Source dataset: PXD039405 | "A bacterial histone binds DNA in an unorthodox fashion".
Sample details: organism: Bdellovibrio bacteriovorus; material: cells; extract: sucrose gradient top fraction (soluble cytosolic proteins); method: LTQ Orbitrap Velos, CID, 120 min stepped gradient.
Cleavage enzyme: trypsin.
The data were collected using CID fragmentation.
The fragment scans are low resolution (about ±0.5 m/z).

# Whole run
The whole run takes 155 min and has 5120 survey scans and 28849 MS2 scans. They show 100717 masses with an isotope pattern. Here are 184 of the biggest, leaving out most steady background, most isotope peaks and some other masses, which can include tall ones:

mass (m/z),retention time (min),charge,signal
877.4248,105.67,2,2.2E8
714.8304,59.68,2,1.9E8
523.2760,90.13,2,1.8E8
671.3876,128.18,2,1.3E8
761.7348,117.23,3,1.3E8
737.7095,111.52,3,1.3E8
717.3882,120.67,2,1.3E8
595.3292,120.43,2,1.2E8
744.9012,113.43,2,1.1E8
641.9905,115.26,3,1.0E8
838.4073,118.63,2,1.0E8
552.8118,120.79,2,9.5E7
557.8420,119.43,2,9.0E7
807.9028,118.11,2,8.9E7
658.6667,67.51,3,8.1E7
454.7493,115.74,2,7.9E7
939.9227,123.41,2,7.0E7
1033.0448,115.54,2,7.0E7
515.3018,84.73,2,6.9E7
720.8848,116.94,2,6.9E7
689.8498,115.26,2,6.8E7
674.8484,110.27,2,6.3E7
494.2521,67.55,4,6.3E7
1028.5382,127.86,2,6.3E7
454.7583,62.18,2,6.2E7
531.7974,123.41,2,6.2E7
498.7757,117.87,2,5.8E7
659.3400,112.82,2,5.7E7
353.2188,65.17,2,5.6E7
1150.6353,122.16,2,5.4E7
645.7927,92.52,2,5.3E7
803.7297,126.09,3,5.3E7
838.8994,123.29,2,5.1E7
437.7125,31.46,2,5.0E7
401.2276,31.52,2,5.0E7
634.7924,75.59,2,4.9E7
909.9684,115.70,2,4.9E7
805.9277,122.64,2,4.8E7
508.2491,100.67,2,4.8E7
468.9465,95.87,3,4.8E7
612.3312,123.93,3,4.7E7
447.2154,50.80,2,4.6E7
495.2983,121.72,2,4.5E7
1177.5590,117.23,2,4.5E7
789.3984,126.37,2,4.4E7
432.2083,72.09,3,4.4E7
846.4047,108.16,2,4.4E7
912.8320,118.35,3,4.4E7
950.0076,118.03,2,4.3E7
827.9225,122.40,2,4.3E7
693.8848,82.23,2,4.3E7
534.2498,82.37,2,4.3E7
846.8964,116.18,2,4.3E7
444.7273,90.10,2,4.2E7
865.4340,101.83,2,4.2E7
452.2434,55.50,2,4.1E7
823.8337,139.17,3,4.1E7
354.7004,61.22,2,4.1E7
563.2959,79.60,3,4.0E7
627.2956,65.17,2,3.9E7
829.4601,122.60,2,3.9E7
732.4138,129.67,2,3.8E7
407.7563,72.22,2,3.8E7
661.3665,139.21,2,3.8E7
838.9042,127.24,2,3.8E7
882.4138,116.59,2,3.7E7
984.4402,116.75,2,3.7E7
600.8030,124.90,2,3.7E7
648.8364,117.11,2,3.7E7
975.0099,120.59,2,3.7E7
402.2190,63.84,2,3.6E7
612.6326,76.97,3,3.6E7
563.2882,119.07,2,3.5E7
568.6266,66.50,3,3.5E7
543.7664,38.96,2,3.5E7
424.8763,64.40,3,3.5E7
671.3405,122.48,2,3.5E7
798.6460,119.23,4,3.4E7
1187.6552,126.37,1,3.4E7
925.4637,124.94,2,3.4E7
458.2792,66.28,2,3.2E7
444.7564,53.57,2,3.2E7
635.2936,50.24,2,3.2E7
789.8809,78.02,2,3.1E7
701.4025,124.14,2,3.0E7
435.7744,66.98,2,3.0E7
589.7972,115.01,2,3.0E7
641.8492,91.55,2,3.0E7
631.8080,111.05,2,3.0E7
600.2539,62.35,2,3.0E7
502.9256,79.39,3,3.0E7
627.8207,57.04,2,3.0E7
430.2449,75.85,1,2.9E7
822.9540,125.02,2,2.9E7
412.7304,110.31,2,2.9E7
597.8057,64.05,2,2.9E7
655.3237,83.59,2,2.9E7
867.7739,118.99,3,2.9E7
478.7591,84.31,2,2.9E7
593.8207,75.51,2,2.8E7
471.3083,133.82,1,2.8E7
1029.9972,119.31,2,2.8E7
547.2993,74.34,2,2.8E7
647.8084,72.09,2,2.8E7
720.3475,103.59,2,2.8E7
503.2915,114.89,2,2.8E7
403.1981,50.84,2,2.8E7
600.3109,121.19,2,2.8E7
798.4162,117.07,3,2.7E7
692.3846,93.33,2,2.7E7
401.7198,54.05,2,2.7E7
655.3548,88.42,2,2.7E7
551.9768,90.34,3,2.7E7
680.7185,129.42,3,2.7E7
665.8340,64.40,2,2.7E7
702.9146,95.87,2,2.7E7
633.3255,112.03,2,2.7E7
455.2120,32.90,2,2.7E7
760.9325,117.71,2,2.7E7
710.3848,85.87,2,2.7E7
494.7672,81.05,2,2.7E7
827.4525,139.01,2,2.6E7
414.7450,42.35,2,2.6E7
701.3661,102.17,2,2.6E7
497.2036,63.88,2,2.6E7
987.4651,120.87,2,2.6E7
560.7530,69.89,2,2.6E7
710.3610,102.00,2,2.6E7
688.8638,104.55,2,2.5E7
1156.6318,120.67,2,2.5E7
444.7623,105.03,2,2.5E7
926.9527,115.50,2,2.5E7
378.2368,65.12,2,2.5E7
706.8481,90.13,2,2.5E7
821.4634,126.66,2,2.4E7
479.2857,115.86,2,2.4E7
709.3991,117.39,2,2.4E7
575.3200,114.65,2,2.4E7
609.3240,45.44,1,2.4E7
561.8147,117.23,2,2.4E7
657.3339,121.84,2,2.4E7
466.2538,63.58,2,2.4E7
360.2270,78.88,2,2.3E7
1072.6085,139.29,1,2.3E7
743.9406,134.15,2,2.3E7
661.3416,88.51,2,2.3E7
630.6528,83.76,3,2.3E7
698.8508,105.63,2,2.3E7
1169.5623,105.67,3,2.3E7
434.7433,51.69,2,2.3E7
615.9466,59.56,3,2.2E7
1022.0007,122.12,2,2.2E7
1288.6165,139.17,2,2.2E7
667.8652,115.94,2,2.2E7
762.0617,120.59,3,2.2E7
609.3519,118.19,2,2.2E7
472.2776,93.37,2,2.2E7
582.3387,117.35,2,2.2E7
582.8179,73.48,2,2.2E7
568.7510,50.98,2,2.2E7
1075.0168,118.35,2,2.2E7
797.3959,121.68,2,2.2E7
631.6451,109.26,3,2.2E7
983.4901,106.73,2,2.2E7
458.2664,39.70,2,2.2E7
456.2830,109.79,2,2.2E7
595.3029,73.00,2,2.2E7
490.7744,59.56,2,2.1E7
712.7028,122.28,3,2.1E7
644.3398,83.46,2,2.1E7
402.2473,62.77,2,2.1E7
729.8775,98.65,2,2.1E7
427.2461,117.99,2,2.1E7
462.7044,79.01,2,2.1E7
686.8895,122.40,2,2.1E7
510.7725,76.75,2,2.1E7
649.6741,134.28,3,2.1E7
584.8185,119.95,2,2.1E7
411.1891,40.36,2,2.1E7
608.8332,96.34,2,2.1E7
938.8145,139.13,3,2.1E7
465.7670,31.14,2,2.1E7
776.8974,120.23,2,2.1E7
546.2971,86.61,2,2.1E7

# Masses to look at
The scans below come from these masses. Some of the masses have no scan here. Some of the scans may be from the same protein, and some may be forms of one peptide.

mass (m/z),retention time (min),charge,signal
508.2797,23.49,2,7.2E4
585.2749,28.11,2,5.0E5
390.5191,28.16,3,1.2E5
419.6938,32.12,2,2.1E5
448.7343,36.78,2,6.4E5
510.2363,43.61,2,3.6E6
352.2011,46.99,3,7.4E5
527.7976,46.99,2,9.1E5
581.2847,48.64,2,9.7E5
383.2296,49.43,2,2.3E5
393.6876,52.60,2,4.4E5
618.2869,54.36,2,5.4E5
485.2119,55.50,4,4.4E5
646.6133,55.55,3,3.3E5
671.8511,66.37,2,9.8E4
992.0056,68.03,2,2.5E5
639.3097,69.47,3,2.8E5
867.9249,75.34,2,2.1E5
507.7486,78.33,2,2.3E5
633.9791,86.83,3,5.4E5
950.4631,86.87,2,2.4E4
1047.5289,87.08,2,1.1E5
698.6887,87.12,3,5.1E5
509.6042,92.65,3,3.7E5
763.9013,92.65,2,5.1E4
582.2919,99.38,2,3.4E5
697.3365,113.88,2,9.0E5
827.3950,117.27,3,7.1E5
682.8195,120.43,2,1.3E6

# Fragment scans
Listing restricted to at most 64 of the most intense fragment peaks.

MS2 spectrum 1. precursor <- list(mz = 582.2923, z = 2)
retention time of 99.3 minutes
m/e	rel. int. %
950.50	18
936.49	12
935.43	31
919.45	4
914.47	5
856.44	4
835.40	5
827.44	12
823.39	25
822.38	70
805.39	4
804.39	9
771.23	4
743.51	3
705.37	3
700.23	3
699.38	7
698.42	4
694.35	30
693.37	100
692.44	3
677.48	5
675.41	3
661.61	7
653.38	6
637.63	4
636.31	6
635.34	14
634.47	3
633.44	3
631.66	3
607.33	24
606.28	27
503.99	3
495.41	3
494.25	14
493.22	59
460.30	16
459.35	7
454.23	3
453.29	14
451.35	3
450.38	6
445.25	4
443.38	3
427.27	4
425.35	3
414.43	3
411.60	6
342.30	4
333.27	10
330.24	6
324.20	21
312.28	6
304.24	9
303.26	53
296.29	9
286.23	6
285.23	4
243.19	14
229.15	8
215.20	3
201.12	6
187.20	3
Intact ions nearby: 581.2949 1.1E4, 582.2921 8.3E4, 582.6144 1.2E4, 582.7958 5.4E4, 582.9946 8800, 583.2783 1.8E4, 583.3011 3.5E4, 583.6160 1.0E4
Putative peptide: EVIESIC[+57.0215]WK
Match confidence: very high, 98%
Alternatives: none found
From: Putative phosphate regulon protein (Bd2761, Q6MJL4)
Ions assigned:
201.12 a2
229.15 b2
324.20 b3-H2O
333.27 y2
342.30 b3
453.29 b4-H2O
454.23 b4-H2O 13C
493.22 y3
494.25 y3 13C
606.28 y4
653.38 b6-H2O
675.41 y5-H2O
693.37 y5
694.35 y5 13C
804.39 y6-H2O
822.38 y6
823.39 y6 13C
935.43 y7
936.49 y7 13C

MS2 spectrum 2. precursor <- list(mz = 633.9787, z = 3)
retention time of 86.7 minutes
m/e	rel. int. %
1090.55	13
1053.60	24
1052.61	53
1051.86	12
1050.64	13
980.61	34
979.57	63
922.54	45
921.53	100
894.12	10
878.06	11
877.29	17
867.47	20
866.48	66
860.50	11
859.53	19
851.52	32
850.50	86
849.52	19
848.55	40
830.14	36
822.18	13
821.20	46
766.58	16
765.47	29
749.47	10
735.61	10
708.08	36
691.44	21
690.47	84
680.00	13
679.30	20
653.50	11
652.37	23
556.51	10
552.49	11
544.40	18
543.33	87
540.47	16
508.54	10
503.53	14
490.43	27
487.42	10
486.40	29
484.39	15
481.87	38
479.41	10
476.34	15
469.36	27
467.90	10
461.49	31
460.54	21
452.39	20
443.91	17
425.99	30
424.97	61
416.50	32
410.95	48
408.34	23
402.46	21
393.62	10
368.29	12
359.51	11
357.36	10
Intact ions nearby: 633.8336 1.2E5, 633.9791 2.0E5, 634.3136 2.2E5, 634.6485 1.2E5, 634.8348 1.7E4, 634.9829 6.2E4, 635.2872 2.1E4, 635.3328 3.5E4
Putative peptide: IQQHQNVMAC[+57.0215]FGPELK
Match confidence: very high, 99%
Alternatives: none found
From: BolA family transcriptional regulator (Bd2886, Q6MJ96)
Ions assigned:
424.97 b7²⁺
461.49 y8²⁺
469.36 y4-NH3
486.40 y4
487.42 y4 13C
490.43 b8²⁺
543.33 y5
544.40 y5 13C
679.30 b11²⁺
690.47 y6
691.44 y6 13C
708.08 b12²⁺
749.47 b6
821.20 b14²⁺
830.14 y14²⁺
848.55 b7
849.52 b7 13C
850.50 y7
851.52 y7 13C
894.12 y15²⁺
921.53 y8
922.54 y8 13C
979.57 b8
980.61 b8 13C
1050.64 b9
1052.61 y9
1053.60 y9 13C

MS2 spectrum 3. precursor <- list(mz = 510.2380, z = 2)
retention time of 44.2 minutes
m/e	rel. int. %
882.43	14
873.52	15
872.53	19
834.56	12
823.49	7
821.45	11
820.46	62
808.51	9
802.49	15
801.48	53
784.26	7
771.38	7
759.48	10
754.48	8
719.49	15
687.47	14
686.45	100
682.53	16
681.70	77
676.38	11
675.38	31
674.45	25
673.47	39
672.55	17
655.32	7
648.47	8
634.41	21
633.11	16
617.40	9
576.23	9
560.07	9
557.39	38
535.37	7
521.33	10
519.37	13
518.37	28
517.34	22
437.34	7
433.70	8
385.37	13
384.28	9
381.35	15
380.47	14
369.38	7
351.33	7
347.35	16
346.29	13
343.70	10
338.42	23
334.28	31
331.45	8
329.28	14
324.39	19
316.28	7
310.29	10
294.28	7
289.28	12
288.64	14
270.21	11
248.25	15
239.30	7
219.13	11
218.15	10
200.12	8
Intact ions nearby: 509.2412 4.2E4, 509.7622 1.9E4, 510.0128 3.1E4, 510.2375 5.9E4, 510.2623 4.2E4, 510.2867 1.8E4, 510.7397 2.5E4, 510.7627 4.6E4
Putative peptide: M[+15.9949]ADPEEIAK
Match confidence: very high, 98%
Alternatives: none found
From: UvrABC system protein C (uvrC, Q6MKS2)
Ions assigned:
218.15 y2
219.13 b2
316.28 b3-H2O
331.45 y3
334.28 b3
686.45 y6
687.47 y6 13C
801.48 y7
872.53 y8

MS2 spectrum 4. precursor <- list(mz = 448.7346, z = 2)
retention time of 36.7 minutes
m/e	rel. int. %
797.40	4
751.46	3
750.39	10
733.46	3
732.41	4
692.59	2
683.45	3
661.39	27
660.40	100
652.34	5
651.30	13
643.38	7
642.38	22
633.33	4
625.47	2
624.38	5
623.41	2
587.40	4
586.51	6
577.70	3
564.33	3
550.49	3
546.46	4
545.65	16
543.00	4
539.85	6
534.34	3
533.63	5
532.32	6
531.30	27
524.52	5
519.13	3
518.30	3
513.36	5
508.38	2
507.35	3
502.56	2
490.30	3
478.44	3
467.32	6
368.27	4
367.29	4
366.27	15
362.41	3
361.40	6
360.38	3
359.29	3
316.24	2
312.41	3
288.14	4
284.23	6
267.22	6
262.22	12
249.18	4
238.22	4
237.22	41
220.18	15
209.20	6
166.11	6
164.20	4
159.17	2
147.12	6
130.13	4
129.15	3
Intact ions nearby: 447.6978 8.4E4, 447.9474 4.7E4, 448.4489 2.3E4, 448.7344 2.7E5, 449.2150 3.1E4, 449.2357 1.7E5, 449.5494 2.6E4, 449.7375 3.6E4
Putative peptide: VHETPWK
Match confidence: very high, 99%
Alternatives: none found
From: ABC-type lipoprotein transporter, permease protein (lolC2, Q6MIJ1)
Ions assigned:
129.15 y1-H2O
130.13 y1-NH3
147.12 y1
159.17 imm W
209.20 a2
220.18 b2-NH3
237.22 b2
316.24 y2-NH3
366.27 b3
367.29 b3 13C
467.32 b4
513.36 y4-H2O
531.30 y4
532.32 y4 13C
564.33 b5
642.38 y5-H2O
660.40 y5
661.39 y5 13C
732.41 b6-H2O
733.46 b6-H2O 13C
750.39 b6
751.46 b6 13C
797.40 y6

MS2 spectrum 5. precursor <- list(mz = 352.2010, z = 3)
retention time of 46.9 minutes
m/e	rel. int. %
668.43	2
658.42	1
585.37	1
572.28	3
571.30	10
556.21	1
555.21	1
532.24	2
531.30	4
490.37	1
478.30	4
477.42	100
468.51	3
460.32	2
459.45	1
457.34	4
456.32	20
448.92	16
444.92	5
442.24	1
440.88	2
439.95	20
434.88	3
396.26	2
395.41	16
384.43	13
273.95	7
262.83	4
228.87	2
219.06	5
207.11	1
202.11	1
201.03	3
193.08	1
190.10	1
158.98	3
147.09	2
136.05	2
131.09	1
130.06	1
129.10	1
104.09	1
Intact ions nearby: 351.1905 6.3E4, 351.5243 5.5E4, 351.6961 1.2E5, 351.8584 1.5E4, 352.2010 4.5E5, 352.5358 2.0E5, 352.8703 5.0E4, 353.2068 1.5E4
Putative peptide: TGEVHALSIK
Match confidence: very high, 99%
Alternatives: none found
From: BolA family transcriptional regulator (Bd2886, Q6MJ96)
Ions assigned:
158.98 b2
262.83 b5²⁺
384.43 y7²⁺
439.95 y8-H2O²⁺
448.92 y8²⁺
460.32 y4
477.42 y9²⁺
531.30 y5
532.24 y5 13C

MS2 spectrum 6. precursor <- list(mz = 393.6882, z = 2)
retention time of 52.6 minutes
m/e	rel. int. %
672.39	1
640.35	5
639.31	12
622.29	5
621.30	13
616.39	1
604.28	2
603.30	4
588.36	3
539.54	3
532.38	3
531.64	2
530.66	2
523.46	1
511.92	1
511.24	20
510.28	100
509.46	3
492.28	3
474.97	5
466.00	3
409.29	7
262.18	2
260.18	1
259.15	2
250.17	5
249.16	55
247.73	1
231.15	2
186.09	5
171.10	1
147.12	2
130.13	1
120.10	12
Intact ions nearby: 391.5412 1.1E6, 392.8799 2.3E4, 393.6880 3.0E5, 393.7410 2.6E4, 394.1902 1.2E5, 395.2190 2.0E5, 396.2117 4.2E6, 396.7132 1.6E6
Putative peptide: no confident match

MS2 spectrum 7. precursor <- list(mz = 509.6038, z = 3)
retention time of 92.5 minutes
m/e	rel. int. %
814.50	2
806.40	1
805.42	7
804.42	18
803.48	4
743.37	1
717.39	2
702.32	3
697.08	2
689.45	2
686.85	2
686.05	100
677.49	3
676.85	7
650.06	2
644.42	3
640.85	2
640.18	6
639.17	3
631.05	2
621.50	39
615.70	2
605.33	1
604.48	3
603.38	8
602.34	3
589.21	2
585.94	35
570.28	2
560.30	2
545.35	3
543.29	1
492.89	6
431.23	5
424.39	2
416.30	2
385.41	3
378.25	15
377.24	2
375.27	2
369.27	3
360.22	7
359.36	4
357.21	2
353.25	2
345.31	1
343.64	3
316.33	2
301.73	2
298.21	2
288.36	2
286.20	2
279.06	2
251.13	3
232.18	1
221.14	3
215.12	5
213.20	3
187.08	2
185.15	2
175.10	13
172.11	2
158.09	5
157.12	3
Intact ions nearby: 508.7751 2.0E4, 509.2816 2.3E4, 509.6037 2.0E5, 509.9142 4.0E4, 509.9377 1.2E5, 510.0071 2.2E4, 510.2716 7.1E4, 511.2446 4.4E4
Putative peptide: GVEAWPAVDADLRK
Match confidence: very high, 99%
Alternatives: none found
From: ABC-type lipoprotein transporter, permease protein (lolC2, Q6MIJ1)
Ions assigned:
157.12 b2
492.89 y9²⁺
585.94 y10²⁺
602.34 y5
621.50 y11²⁺
640.18 b6
686.05 y12²⁺

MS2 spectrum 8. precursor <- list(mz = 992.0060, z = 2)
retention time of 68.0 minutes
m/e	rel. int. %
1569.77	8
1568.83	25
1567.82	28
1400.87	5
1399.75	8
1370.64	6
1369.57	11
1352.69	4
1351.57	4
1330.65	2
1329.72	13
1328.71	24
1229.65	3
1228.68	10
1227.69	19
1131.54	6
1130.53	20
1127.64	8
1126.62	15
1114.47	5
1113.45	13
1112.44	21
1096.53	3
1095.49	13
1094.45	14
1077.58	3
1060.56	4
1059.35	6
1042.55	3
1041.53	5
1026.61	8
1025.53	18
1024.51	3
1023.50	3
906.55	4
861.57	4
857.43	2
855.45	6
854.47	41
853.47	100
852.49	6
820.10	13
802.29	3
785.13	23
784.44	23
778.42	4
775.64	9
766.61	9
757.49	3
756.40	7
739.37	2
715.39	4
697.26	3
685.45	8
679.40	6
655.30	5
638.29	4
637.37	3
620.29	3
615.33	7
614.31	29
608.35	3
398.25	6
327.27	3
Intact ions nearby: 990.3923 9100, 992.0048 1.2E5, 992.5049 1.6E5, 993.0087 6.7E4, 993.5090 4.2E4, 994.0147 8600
Putative peptide: NETAPAATTTTAPAAPAAEVK
Match confidence: very high, 99%
Alternatives: none found
From: Uncharacterized protein (Bd2577, Q6MK36)
Ions assigned:
327.27 b3-H2O
398.25 b4-H2O
614.31 y6
615.33 y6 13C
637.37 b7-H2O
638.29 b7-NH3
655.30 b7
685.45 y7
775.64 y17-H2O²⁺
784.44 y17²⁺
820.10 y18²⁺
853.47 y9
854.47 y9 13C
857.43 b9
906.55 y10-H2O
1025.53 y11
1026.61 y11 13C
1041.53 b11-H2O
1059.35 b11
1112.44 b12-H2O
1113.45 b12-H2O 13C
1126.62 y12
1127.64 y12 13C
1130.53 b12
1131.54 b12 13C
1227.69 y13
1228.68 y13 13C
1328.71 y14
1329.72 y14 13C
1351.57 b15-H2O
1369.57 b15
1370.64 b15 13C
1399.75 y15
1400.87 y15 13C
1567.82 y17
1568.83 y17 13C

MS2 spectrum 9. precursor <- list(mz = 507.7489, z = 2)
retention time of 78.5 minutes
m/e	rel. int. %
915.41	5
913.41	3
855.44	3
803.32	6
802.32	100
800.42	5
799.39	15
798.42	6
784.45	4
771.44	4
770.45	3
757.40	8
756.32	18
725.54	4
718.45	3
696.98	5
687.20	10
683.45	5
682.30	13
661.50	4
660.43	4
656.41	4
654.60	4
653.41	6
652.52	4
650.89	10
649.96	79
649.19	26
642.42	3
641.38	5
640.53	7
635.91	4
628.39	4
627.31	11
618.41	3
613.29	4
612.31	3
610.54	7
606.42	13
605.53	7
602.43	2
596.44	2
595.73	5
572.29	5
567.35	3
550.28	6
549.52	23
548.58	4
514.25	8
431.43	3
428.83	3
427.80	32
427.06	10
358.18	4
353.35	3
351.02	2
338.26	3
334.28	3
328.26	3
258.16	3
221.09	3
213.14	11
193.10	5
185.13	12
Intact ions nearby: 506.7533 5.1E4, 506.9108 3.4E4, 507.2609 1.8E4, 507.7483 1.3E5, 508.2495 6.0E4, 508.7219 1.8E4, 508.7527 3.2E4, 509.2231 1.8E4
Putative peptide: VIDDSFYR
Match confidence: high, 95%
Alternatives: none found
From: ABC-type lipoprotein transporter, permease protein (lolC2, Q6MIJ1)
Ions assigned:
185.13 a2
213.14 b2
328.26 b3
338.26 y2
572.29 y4
687.20 y5
802.32 y6
803.32 y6 13C
915.41 y7

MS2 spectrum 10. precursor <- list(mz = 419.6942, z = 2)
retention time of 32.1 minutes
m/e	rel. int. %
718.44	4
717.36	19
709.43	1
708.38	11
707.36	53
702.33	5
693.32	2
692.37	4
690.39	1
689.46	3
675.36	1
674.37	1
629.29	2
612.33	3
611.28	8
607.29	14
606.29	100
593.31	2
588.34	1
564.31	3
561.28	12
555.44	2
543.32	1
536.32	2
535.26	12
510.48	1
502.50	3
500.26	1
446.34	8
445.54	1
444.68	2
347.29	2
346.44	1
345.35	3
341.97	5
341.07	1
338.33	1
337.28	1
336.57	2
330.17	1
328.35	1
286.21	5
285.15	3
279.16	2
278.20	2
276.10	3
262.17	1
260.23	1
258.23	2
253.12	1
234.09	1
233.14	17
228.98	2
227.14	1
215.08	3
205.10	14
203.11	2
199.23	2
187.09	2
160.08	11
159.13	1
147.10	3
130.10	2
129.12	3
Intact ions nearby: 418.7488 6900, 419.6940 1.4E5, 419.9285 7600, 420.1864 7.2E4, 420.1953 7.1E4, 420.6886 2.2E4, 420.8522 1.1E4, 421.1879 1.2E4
Putative peptide: MTAEQMK
Match confidence: very high, 99%
Alternatives: none found
From: BolA family transcriptional regulator (Bd2886, Q6MJ96)
Ions assigned:
129.12 y1-H2O
147.10 y1
205.10 a2
215.08 b2-H2O
233.14 b2
276.10 a3
278.20 y2
286.21 b3-H2O
535.26 y4
536.32 y4 13C
561.28 b5
606.29 y5
607.29 y5 13C
692.37 b6
693.32 b6 13C
707.36 y6
708.38 y6 13C

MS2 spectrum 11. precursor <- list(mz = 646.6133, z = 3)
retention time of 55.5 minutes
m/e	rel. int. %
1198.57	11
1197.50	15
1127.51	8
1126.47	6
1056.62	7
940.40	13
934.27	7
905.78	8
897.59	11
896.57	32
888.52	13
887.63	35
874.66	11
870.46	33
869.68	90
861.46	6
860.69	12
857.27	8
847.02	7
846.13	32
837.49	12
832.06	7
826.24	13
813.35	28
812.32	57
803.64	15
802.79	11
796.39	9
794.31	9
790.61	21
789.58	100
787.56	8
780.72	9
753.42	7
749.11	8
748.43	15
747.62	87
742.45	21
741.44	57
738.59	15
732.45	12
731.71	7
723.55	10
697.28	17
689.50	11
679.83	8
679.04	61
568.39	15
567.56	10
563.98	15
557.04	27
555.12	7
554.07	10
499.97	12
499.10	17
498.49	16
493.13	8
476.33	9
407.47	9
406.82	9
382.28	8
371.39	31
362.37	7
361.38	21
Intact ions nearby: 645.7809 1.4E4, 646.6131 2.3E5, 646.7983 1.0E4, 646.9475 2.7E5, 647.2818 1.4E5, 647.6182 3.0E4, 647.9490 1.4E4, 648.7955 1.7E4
Putative peptide: AEDEHDEGGWAHQDLTK
Match confidence: very high, 99%
Alternatives: none found
From: Putative phosphate regulon protein (Bd2761, Q6MJL4)
Ions assigned:
361.38 y3
362.37 y3 13C
371.39 y6²⁺
406.82 y7²⁺
476.33 y4
557.04 y10²⁺
563.98 b10²⁺
679.04 y12²⁺
697.28 b6
731.71 b13²⁺
741.44 y6
742.45 y6 13C
747.62 y13²⁺
789.58 b14²⁺
812.32 y14²⁺ or y7
826.24 b7
846.13 b15²⁺
869.68 y15²⁺
887.63 b16-H2O²⁺
896.57 b16²⁺
934.27 y16²⁺
940.40 b9
1126.47 b10
1197.50 b11
1198.57 b11 13C

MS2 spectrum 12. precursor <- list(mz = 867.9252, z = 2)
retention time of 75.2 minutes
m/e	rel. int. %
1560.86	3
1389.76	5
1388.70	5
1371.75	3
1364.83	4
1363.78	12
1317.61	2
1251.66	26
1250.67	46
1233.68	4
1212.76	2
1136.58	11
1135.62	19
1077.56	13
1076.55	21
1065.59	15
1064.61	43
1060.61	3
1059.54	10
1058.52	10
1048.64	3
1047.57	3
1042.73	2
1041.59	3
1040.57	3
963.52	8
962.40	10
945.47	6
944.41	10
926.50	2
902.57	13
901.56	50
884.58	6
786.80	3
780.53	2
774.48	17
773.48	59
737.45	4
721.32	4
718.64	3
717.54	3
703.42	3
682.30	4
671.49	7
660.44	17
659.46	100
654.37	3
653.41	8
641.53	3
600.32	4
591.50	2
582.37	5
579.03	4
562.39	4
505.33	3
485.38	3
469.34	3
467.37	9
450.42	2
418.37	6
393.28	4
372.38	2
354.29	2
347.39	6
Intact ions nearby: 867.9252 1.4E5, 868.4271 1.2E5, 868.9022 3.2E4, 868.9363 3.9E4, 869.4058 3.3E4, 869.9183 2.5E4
Putative peptide: GSVGAIDAYQNPGSATAR
Match confidence: very high, 99%
Alternatives: none found
From: Fimbrial assembly protein (pilQ, Q6MPI6)
Ions assigned:
347.39 y3
354.29 b5-H2O
372.38 b5
418.37 y4
467.37 b6-H2O
485.38 b6
505.33 y5
562.39 y6
582.37 b7-H2O
600.32 b7
641.53 y7-H2O
653.41 b8-H2O
659.46 y7
660.44 y7 13C
671.49 b8
773.48 y8
774.48 y8 13C
884.58 y9-NH3
901.56 y9
902.57 y9 13C
944.41 b10-H2O
962.40 b10
963.52 b10 13C
1047.57 y10-NH3
1058.52 b11-H2O
1064.61 y10
1065.59 y10 13C
1076.55 b11
1077.56 b11 13C
1135.62 y11
1136.58 y11 13C
1212.76 b13-H2O
1233.68 y12-NH3
1250.67 y12
1251.66 y12 13C
1317.61 b14
1363.78 y13
1364.83 y13 13C
1371.75 b15-NH3
1388.70 b15
1389.76 b15 13C
1560.86 b17

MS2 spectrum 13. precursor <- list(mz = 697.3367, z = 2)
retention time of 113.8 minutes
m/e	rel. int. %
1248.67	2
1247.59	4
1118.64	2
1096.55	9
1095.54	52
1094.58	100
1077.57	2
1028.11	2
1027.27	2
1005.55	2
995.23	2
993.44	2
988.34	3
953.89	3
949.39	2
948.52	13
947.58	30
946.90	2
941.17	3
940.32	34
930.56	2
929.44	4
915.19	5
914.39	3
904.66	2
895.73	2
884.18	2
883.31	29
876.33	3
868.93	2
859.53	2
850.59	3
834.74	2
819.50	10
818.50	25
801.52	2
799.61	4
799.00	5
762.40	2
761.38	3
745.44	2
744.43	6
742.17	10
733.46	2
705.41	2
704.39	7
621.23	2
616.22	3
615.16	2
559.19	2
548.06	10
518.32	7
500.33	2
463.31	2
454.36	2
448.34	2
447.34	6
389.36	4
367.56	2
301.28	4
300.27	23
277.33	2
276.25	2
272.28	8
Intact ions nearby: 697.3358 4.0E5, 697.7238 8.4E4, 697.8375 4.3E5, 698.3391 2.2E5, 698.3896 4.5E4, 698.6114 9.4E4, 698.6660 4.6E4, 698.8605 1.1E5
Putative peptide: LWFENADEIEK
Match confidence: very high, 99%
Alternatives: none found
From: ABC-type lipoprotein transporter, permease protein (lolC2, Q6MIJ1)
Ions assigned:
272.28 a2
276.25 y2
300.27 b2
389.36 y3
447.34 b3
448.34 b3 13C
500.33 y4-H2O
518.32 y4
548.06 y9²⁺
704.39 y6
705.41 y6 13C
744.43 b6-NH3
745.44 b6-NH3 13C
761.38 b6
818.50 y7
819.50 y7 13C
876.33 b7
929.44 y8-H2O
947.58 y8
948.52 y8 13C
1005.55 b8
1077.57 y9-NH3
1094.58 y9
1095.54 y9 13C
1118.64 b9
1247.59 b10
1248.67 b10 13C

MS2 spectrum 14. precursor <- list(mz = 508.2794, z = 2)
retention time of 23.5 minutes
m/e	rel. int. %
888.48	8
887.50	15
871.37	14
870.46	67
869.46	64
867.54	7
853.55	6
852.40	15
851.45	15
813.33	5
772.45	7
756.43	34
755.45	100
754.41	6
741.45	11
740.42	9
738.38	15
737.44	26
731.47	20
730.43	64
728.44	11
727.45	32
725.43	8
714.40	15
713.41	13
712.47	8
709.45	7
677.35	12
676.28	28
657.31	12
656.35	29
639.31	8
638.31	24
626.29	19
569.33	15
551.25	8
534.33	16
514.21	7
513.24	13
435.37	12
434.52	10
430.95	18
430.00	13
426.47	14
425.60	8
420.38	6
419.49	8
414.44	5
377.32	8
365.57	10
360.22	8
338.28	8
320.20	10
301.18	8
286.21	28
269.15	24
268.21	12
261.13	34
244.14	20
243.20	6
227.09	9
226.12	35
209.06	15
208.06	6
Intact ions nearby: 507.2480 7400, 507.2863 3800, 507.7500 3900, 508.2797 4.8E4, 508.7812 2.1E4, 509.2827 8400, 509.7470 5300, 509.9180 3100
Putative peptide: ERPVSSVNK
Match confidence: very high, 99%
Alternatives: none found
From: Uncharacterized protein (Bd1904, Q6MLV0)
Ions assigned:
243.20 y2-H2O
244.14 y2-NH3
261.13 y2
268.21 b2-H2O
269.15 b2-NH3
286.21 b2
360.22 y3
534.33 y5
551.25 b5-H2O
569.33 b5
638.31 b6-H2O
656.35 b6
657.31 b6 13C
713.41 y7-NH3
730.43 y7
731.47 y7 13C
737.44 b7-H2O
755.45 b7
756.43 b7 13C
851.45 b8-H2O
869.46 b8

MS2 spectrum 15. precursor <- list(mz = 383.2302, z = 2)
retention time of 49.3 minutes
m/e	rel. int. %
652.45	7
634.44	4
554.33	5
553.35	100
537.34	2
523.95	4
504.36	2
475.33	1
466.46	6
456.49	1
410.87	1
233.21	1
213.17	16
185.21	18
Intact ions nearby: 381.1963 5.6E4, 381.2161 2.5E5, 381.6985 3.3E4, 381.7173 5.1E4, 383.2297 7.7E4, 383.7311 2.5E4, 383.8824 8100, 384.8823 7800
Putative peptide: IVSAFTK
Match confidence: very high, 99%
Alternatives: none found
From: Uncharacterized protein (Bd1904, Q6MLV0)
Ions assigned:
185.21 a2
213.17 b2
466.46 y4
553.35 y5
554.33 y5 13C
634.44 y6-H2O
652.45 y6

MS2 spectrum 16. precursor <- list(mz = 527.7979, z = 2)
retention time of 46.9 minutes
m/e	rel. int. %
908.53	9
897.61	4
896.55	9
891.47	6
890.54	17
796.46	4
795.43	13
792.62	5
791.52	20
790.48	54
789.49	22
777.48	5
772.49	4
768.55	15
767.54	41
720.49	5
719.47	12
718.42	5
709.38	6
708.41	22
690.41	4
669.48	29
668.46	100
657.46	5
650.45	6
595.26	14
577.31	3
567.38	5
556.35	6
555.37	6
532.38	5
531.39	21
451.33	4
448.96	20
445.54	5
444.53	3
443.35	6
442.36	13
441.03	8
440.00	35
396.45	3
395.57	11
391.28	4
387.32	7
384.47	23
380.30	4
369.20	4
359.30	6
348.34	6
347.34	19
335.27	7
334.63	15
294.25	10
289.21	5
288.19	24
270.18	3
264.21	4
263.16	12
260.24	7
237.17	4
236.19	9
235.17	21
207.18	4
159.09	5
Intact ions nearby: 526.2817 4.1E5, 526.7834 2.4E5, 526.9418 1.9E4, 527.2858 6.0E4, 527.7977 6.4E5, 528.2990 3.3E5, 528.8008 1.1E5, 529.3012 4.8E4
The same neutral mass as scan 5, in a different charge state and at about the same time. The peaks in common include scan 5's b2, y5, y7²⁺ and y8²⁺.
Putative peptide: TGEVHALSIK
Match confidence: very high, 99%
Alternatives: none found
From: BolA family transcriptional regulator (Bd2886, Q6MJ96)
Ions assigned:
159.09 b2
270.18 b3-H2O
288.19 b3
347.34 y3
359.30 a4
369.20 b4-H2O
384.47 y7²⁺
387.32 b4
440.00 y8-H2O²⁺
442.36 y4-H2O
448.96 y8²⁺
531.39 y5
532.38 y5 13C
577.31 b6-H2O
595.26 b6
650.45 y6-H2O
668.46 y6
669.48 y6 13C
690.41 b7-H2O
708.41 b7
709.38 b7 13C
767.54 y7
768.55 y7 13C
777.48 b8-H2O
795.43 b8
796.46 b8 13C
890.54 b9-H2O
891.47 b9-H2O 13C
896.55 y8
897.61 y8 13C
908.53 b9

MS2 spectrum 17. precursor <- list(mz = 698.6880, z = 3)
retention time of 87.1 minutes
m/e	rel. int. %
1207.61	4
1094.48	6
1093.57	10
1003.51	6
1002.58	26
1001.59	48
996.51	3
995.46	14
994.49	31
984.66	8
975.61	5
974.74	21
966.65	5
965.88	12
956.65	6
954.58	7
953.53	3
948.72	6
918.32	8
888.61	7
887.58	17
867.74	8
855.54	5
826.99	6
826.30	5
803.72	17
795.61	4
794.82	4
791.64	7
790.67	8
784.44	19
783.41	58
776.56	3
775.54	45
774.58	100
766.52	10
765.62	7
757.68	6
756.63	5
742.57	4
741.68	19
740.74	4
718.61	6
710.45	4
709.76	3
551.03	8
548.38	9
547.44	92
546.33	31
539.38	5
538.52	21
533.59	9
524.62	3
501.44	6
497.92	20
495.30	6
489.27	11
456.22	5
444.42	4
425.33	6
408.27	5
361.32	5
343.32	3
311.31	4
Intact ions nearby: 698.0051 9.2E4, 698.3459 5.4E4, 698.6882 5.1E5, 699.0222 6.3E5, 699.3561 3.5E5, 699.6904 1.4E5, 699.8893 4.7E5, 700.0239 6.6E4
Putative peptide: HVQSESDPNVNIDIGQTIK
Match confidence: very high, 99%
Alternatives: none found
From: Putative membrane protein (Bd2674, Q6MJU4)
Ions assigned:
343.32 y3-H2O
361.32 y3
444.42 y8²⁺
489.27 y4
497.92 b9²⁺
501.44 y9²⁺
538.52 b10-H2O²⁺
546.33 y5
547.44 b10²⁺
551.03 y10²⁺
718.61 b13²⁺
757.68 y14²⁺
774.58 y7
775.54 y7 13C
783.41 b7
784.44 b7 13C
803.72 b15²⁺
887.58 y8
888.61 y8 13C
974.74 b18²⁺
984.66 y9-NH3
994.49 b9
995.46 b9 13C
1001.59 y9
1002.58 y9 13C
1093.57 b10
1094.48 b10 13C
1207.61 b11

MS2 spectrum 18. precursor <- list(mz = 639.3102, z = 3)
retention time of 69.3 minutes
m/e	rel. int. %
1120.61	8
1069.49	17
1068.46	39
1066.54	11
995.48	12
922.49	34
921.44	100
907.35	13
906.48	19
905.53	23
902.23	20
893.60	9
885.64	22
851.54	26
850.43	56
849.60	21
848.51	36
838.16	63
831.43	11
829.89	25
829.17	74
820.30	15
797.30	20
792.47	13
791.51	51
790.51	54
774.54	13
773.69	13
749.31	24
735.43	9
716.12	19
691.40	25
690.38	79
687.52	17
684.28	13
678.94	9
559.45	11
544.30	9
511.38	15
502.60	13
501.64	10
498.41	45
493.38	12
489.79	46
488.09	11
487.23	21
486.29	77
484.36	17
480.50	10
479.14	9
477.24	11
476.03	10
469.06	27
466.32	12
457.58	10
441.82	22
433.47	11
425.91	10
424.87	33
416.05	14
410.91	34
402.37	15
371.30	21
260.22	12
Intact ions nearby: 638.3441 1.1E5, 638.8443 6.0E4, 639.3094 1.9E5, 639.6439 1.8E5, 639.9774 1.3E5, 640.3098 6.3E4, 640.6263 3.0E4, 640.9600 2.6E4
Against scan 2, the neutral mass is about 15.99 Da heavier. Shared peaks include that scan's b6, b7, b7²⁺, y4, y6, y7 and y8. Moved by the same mass, divided by the ion's charge: scan 2's b8 to 995.48, b8²⁺ to 498.41, b9 to 1066.54, b11²⁺ to 687.52, b12²⁺ to 716.12.
Putative peptide: IQQHQNVM[+15.9949]AC[+57.0215]FGPELK
Match confidence: very high, 99%
Alternatives: none found
From: BolA family transcriptional regulator (Bd2886, Q6MJ96)
Ions assigned:
260.22 y2
424.87 b7²⁺
486.29 y4
487.23 y4 13C
498.41 b8²⁺
687.52 b11²⁺
690.38 y6
691.40 y6 13C
716.12 b12²⁺
749.31 b6
829.17 b14²⁺
831.43 b7-NH3
838.16 y14²⁺
848.51 b7
849.60 b7 13C
850.43 y7
851.54 y7 13C
885.64 b15²⁺
902.23 y15²⁺
921.44 y8
922.49 y8 13C
995.48 b8
1066.54 b9
1068.46 y9
1069.49 y9 13C

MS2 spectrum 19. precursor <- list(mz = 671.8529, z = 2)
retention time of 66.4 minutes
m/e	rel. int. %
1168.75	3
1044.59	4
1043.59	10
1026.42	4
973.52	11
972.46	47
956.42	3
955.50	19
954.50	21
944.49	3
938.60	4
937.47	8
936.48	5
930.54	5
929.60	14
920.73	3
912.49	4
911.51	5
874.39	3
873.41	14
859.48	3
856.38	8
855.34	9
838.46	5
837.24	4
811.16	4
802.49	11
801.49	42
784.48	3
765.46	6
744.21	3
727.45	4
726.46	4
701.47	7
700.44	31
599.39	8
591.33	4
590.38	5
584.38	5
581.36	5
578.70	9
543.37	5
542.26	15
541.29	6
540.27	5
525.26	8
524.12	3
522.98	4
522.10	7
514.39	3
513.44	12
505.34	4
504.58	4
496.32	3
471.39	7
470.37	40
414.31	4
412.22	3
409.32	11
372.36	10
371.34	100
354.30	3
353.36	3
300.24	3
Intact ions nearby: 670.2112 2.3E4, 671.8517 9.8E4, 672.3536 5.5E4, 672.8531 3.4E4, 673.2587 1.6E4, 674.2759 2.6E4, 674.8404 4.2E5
Putative peptide: ADINQTTEVPVR
Match confidence: very high, 99%
Alternatives: none found
From: Fimbrial assembly protein (pilQ, Q6MPI6)
Ions assigned:
300.24 b3
353.36 y3-H2O
354.30 y3-NH3
371.34 y3
372.36 y3 13C
414.31 b4
470.37 y4
471.39 y4 13C
513.44 y9-H2O²⁺
525.26 b5-NH3
542.26 b5
543.37 b5 13C
581.36 y5-H2O
599.39 y5
700.44 y6
701.47 y6 13C
726.46 b7-H2O
727.45 b7-NH3
784.48 y7-NH3
801.49 y7
802.49 y7 13C
855.34 b8-H2O
873.41 b8
874.39 b8 13C
911.51 y8-H2O
929.60 y8
930.54 y8 13C
944.49 a9
954.50 b9-H2O
972.46 b9
973.52 b9 13C
1043.59 y9
1044.59 y9 13C
1168.75 b11

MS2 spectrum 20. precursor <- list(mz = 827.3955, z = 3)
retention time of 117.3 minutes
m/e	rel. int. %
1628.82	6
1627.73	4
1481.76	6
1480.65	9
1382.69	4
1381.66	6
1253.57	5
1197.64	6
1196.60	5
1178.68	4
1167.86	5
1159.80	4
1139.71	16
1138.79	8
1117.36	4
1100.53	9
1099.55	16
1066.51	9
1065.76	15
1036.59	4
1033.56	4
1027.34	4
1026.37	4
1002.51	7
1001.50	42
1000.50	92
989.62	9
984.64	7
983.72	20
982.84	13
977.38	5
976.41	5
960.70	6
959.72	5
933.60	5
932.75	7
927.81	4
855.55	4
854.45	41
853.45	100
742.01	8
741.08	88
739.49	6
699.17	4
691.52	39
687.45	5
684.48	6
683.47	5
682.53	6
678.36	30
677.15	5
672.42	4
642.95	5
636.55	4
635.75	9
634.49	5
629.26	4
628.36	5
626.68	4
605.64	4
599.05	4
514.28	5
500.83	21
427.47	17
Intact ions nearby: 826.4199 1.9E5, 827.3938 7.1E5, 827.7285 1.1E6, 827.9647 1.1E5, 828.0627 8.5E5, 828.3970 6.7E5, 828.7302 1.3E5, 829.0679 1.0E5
Putative peptide: ENVIHGYYGYGQVFPQNYFGK
Match confidence: very high, 99%
Alternatives: none found
From: ABC-type lipoprotein transporter, permease protein (lolC2, Q6MIJ1)
Ions assigned:
427.47 y7²⁺
500.83 y8²⁺
514.28 y4
599.05 b10²⁺
628.36 y5
642.95 y11²⁺
691.52 b12²⁺
741.08 b13²⁺
853.45 y7
854.45 y7 13C
976.41 b8
983.72 b17²⁺
1000.50 y8
1001.50 y8 13C
1033.56 b9
1065.76 b18²⁺
1099.55 y9
1100.53 y9 13C
1138.79 b19²⁺
1196.60 b10
1253.57 b11
1381.66 b12
1382.69 b12 13C
1480.65 b13
1481.76 b13 13C
1627.73 b14

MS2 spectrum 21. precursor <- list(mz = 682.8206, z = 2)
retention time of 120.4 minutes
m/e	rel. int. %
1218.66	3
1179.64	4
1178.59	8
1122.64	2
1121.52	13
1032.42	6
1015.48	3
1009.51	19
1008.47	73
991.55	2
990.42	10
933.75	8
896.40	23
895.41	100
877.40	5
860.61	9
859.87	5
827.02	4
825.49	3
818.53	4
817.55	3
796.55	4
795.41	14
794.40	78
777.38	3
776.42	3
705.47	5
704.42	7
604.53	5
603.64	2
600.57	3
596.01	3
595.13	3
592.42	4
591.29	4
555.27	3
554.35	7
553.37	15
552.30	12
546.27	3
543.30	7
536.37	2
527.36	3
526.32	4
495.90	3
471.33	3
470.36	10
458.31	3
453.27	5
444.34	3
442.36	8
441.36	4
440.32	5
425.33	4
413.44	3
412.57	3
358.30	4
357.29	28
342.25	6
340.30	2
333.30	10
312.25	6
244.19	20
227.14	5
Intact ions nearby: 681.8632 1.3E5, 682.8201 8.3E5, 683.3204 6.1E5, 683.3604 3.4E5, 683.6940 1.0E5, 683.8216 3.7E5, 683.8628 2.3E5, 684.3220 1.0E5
Putative peptide: unassigned

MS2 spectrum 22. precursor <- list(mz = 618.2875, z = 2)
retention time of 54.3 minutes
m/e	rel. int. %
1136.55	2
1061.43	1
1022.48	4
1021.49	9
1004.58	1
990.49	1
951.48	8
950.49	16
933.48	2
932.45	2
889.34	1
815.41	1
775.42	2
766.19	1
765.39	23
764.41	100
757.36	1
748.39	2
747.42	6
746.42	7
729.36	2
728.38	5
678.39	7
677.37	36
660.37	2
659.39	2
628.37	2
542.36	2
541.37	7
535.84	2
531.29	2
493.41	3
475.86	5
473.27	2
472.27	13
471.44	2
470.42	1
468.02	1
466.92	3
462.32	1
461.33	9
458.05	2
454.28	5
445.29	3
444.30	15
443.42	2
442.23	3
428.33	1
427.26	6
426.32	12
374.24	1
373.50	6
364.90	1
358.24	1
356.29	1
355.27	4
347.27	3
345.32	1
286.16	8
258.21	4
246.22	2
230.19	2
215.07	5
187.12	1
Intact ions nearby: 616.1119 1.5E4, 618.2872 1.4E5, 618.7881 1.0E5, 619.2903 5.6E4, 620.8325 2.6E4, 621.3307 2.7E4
Putative peptide: VDAWSSENTAR
Match confidence: very high, 99%
Alternatives: none found
From: Putative membrane protein (Bd2674, Q6MJU4)
Ions assigned:
215.07 b2
246.22 y2
258.21 a3
286.16 b3
347.27 y3
444.30 a4 or y4-NH3
454.28 b4-H2O
461.33 y4
462.32 y4 13C
472.27 b4
473.27 b4 13C
475.86 y8²⁺
531.29 a5
541.37 b5-H2O
542.36 b5-H2O 13C
659.39 y6-H2O
677.37 y6
678.39 y6 13C
746.42 y7-H2O
764.41 y7
765.39 y7 13C
775.42 b7
932.45 y8-H2O
950.49 y8
951.48 y8 13C
990.49 b9
1021.49 y9
1022.48 y9 13C
1136.55 y10

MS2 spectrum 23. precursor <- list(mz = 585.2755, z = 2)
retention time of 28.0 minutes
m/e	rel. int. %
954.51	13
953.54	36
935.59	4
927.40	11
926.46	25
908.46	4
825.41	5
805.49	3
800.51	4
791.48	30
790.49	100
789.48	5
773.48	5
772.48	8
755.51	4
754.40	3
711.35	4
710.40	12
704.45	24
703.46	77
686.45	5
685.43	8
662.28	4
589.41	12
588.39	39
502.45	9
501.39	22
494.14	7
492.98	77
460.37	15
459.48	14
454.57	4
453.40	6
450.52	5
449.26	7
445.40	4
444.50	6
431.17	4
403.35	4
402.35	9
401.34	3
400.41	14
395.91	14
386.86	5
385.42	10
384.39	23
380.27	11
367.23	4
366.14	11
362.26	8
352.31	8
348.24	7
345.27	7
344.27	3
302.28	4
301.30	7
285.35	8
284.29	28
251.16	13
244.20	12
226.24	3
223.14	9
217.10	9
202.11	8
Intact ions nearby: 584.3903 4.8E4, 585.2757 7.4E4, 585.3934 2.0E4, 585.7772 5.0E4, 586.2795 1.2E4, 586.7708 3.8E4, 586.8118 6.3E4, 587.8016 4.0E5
Putative peptide: TDYSDSTRPK
Match confidence: very high, 99%
Alternatives: none found
From: Uncharacterized protein (Bd1904, Q6MLV0)
Ions assigned:
217.10 b2
226.24 y2-H2O
244.20 y2
352.31 a3 or y6²⁺
362.26 b3-H2O
380.27 b3
395.91 y7²⁺
400.41 y3
401.34 y3 13C
449.26 b4-H2O
501.39 y4
502.45 y4 13C
588.39 y5
589.41 y5 13C
685.43 y6-H2O
703.46 y6
704.45 y6 13C
772.48 y7-H2O
790.49 y7
791.48 y7 13C
908.46 b8-H2O
926.46 b8
927.40 b8 13C
935.59 y8-H2O
953.54 y8
954.51 y8 13C

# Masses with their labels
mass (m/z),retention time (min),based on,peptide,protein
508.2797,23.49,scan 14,ERPVSSVNK,Uncharacterized protein (Q6MLV0)
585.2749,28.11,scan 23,TDYSDSTRPK,Uncharacterized protein (Q6MLV0)
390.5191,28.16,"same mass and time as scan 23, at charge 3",TDYSDSTRPK,Uncharacterized protein (Q6MLV0)
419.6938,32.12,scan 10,MTAEQMK,BolA family transcriptional regulator (Q6MJ96)
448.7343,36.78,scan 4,VHETPWK,lolC2
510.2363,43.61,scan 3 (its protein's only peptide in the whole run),M[+15.9949]ADPEEIAK,uvrC (rests on one peptide)
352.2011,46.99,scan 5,TGEVHALSIK,BolA family transcriptional regulator (Q6MJ96)
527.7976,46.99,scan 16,TGEVHALSIK,BolA family transcriptional regulator (Q6MJ96)
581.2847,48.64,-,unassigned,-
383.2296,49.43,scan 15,IVSAFTK,Uncharacterized protein (Q6MLV0)
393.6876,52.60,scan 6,unassigned,-
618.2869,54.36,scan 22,VDAWSSENTAR,Putative membrane protein (Q6MJU4)
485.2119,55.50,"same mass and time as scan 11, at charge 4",AEDEHDEGGWAHQDLTK,Putative phosphate regulon protein (Q6MJL4)
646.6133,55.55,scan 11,AEDEHDEGGWAHQDLTK,Putative phosphate regulon protein (Q6MJL4)
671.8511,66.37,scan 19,ADINQTTEVPVR,pilQ
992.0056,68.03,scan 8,NETAPAATTTTAPAAPAAEVK,Uncharacterized protein (Q6MK36)
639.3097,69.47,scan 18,IQQHQNVM[+15.9949]AC[+57.0215]FGPELK,BolA family transcriptional regulator (Q6MJ96)
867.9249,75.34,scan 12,GSVGAIDAYQNPGSATAR,pilQ
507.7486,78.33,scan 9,VIDDSFYR,lolC2
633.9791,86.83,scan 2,IQQHQNVMAC[+57.0215]FGPELK,BolA family transcriptional regulator (Q6MJ96)
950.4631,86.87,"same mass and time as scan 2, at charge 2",IQQHQNVMAC[+57.0215]FGPELK,BolA family transcriptional regulator (Q6MJ96)
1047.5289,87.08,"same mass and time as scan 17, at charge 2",HVQSESDPNVNIDIGQTIK,Putative membrane protein (Q6MJU4)
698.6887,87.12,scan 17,HVQSESDPNVNIDIGQTIK,Putative membrane protein (Q6MJU4)
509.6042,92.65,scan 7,GVEAWPAVDADLRK,lolC2
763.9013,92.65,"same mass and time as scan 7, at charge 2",GVEAWPAVDADLRK,lolC2
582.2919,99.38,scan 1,EVIESIC[+57.0215]WK,Putative phosphate regulon protein (Q6MJL4)
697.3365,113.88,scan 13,LWFENADEIEK,lolC2
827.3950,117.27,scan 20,ENVIHGYYGYGQVFPQNYFGK,lolC2
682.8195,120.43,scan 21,unassigned,-

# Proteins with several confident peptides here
- Scans 1 and 11: 2 peptides of Putative phosphate regulon protein (Bd2761, Q6MJL4). These scans cover residues 198-214 and 335-343 of its 368 residues.
- Scans 2, 5, 10, 16 and 18: 3 peptides of BolA family transcriptional regulator (Bd2886, Q6MJ96). These scans cover residues 1-7 and 46-71 of its 76 residues.
- Scans 4, 7, 9, 13 and 20: 5 peptides of ABC-type lipoprotein transporter, permease protein (lolC2, Q6MIJ1). These scans cover residues 49-87, 194-201 and 225-238 of its 402 residues.
- Scans 12 and 19: 2 peptides of Fimbrial assembly protein (pilQ, Q6MPI6). These scans cover residues 229-246 and 573-584 of its 726 residues.
- Scans 14, 15 and 23: 3 peptides of Uncharacterized protein (Bd1904, Q6MLV0). These scans cover residues 91-100, 117-123 and 167-175 of its 181 residues.
- Scans 17 and 22: 2 peptides of Putative membrane protein (Bd2674, Q6MJU4). These scans cover residues 74-103 of its 140 residues.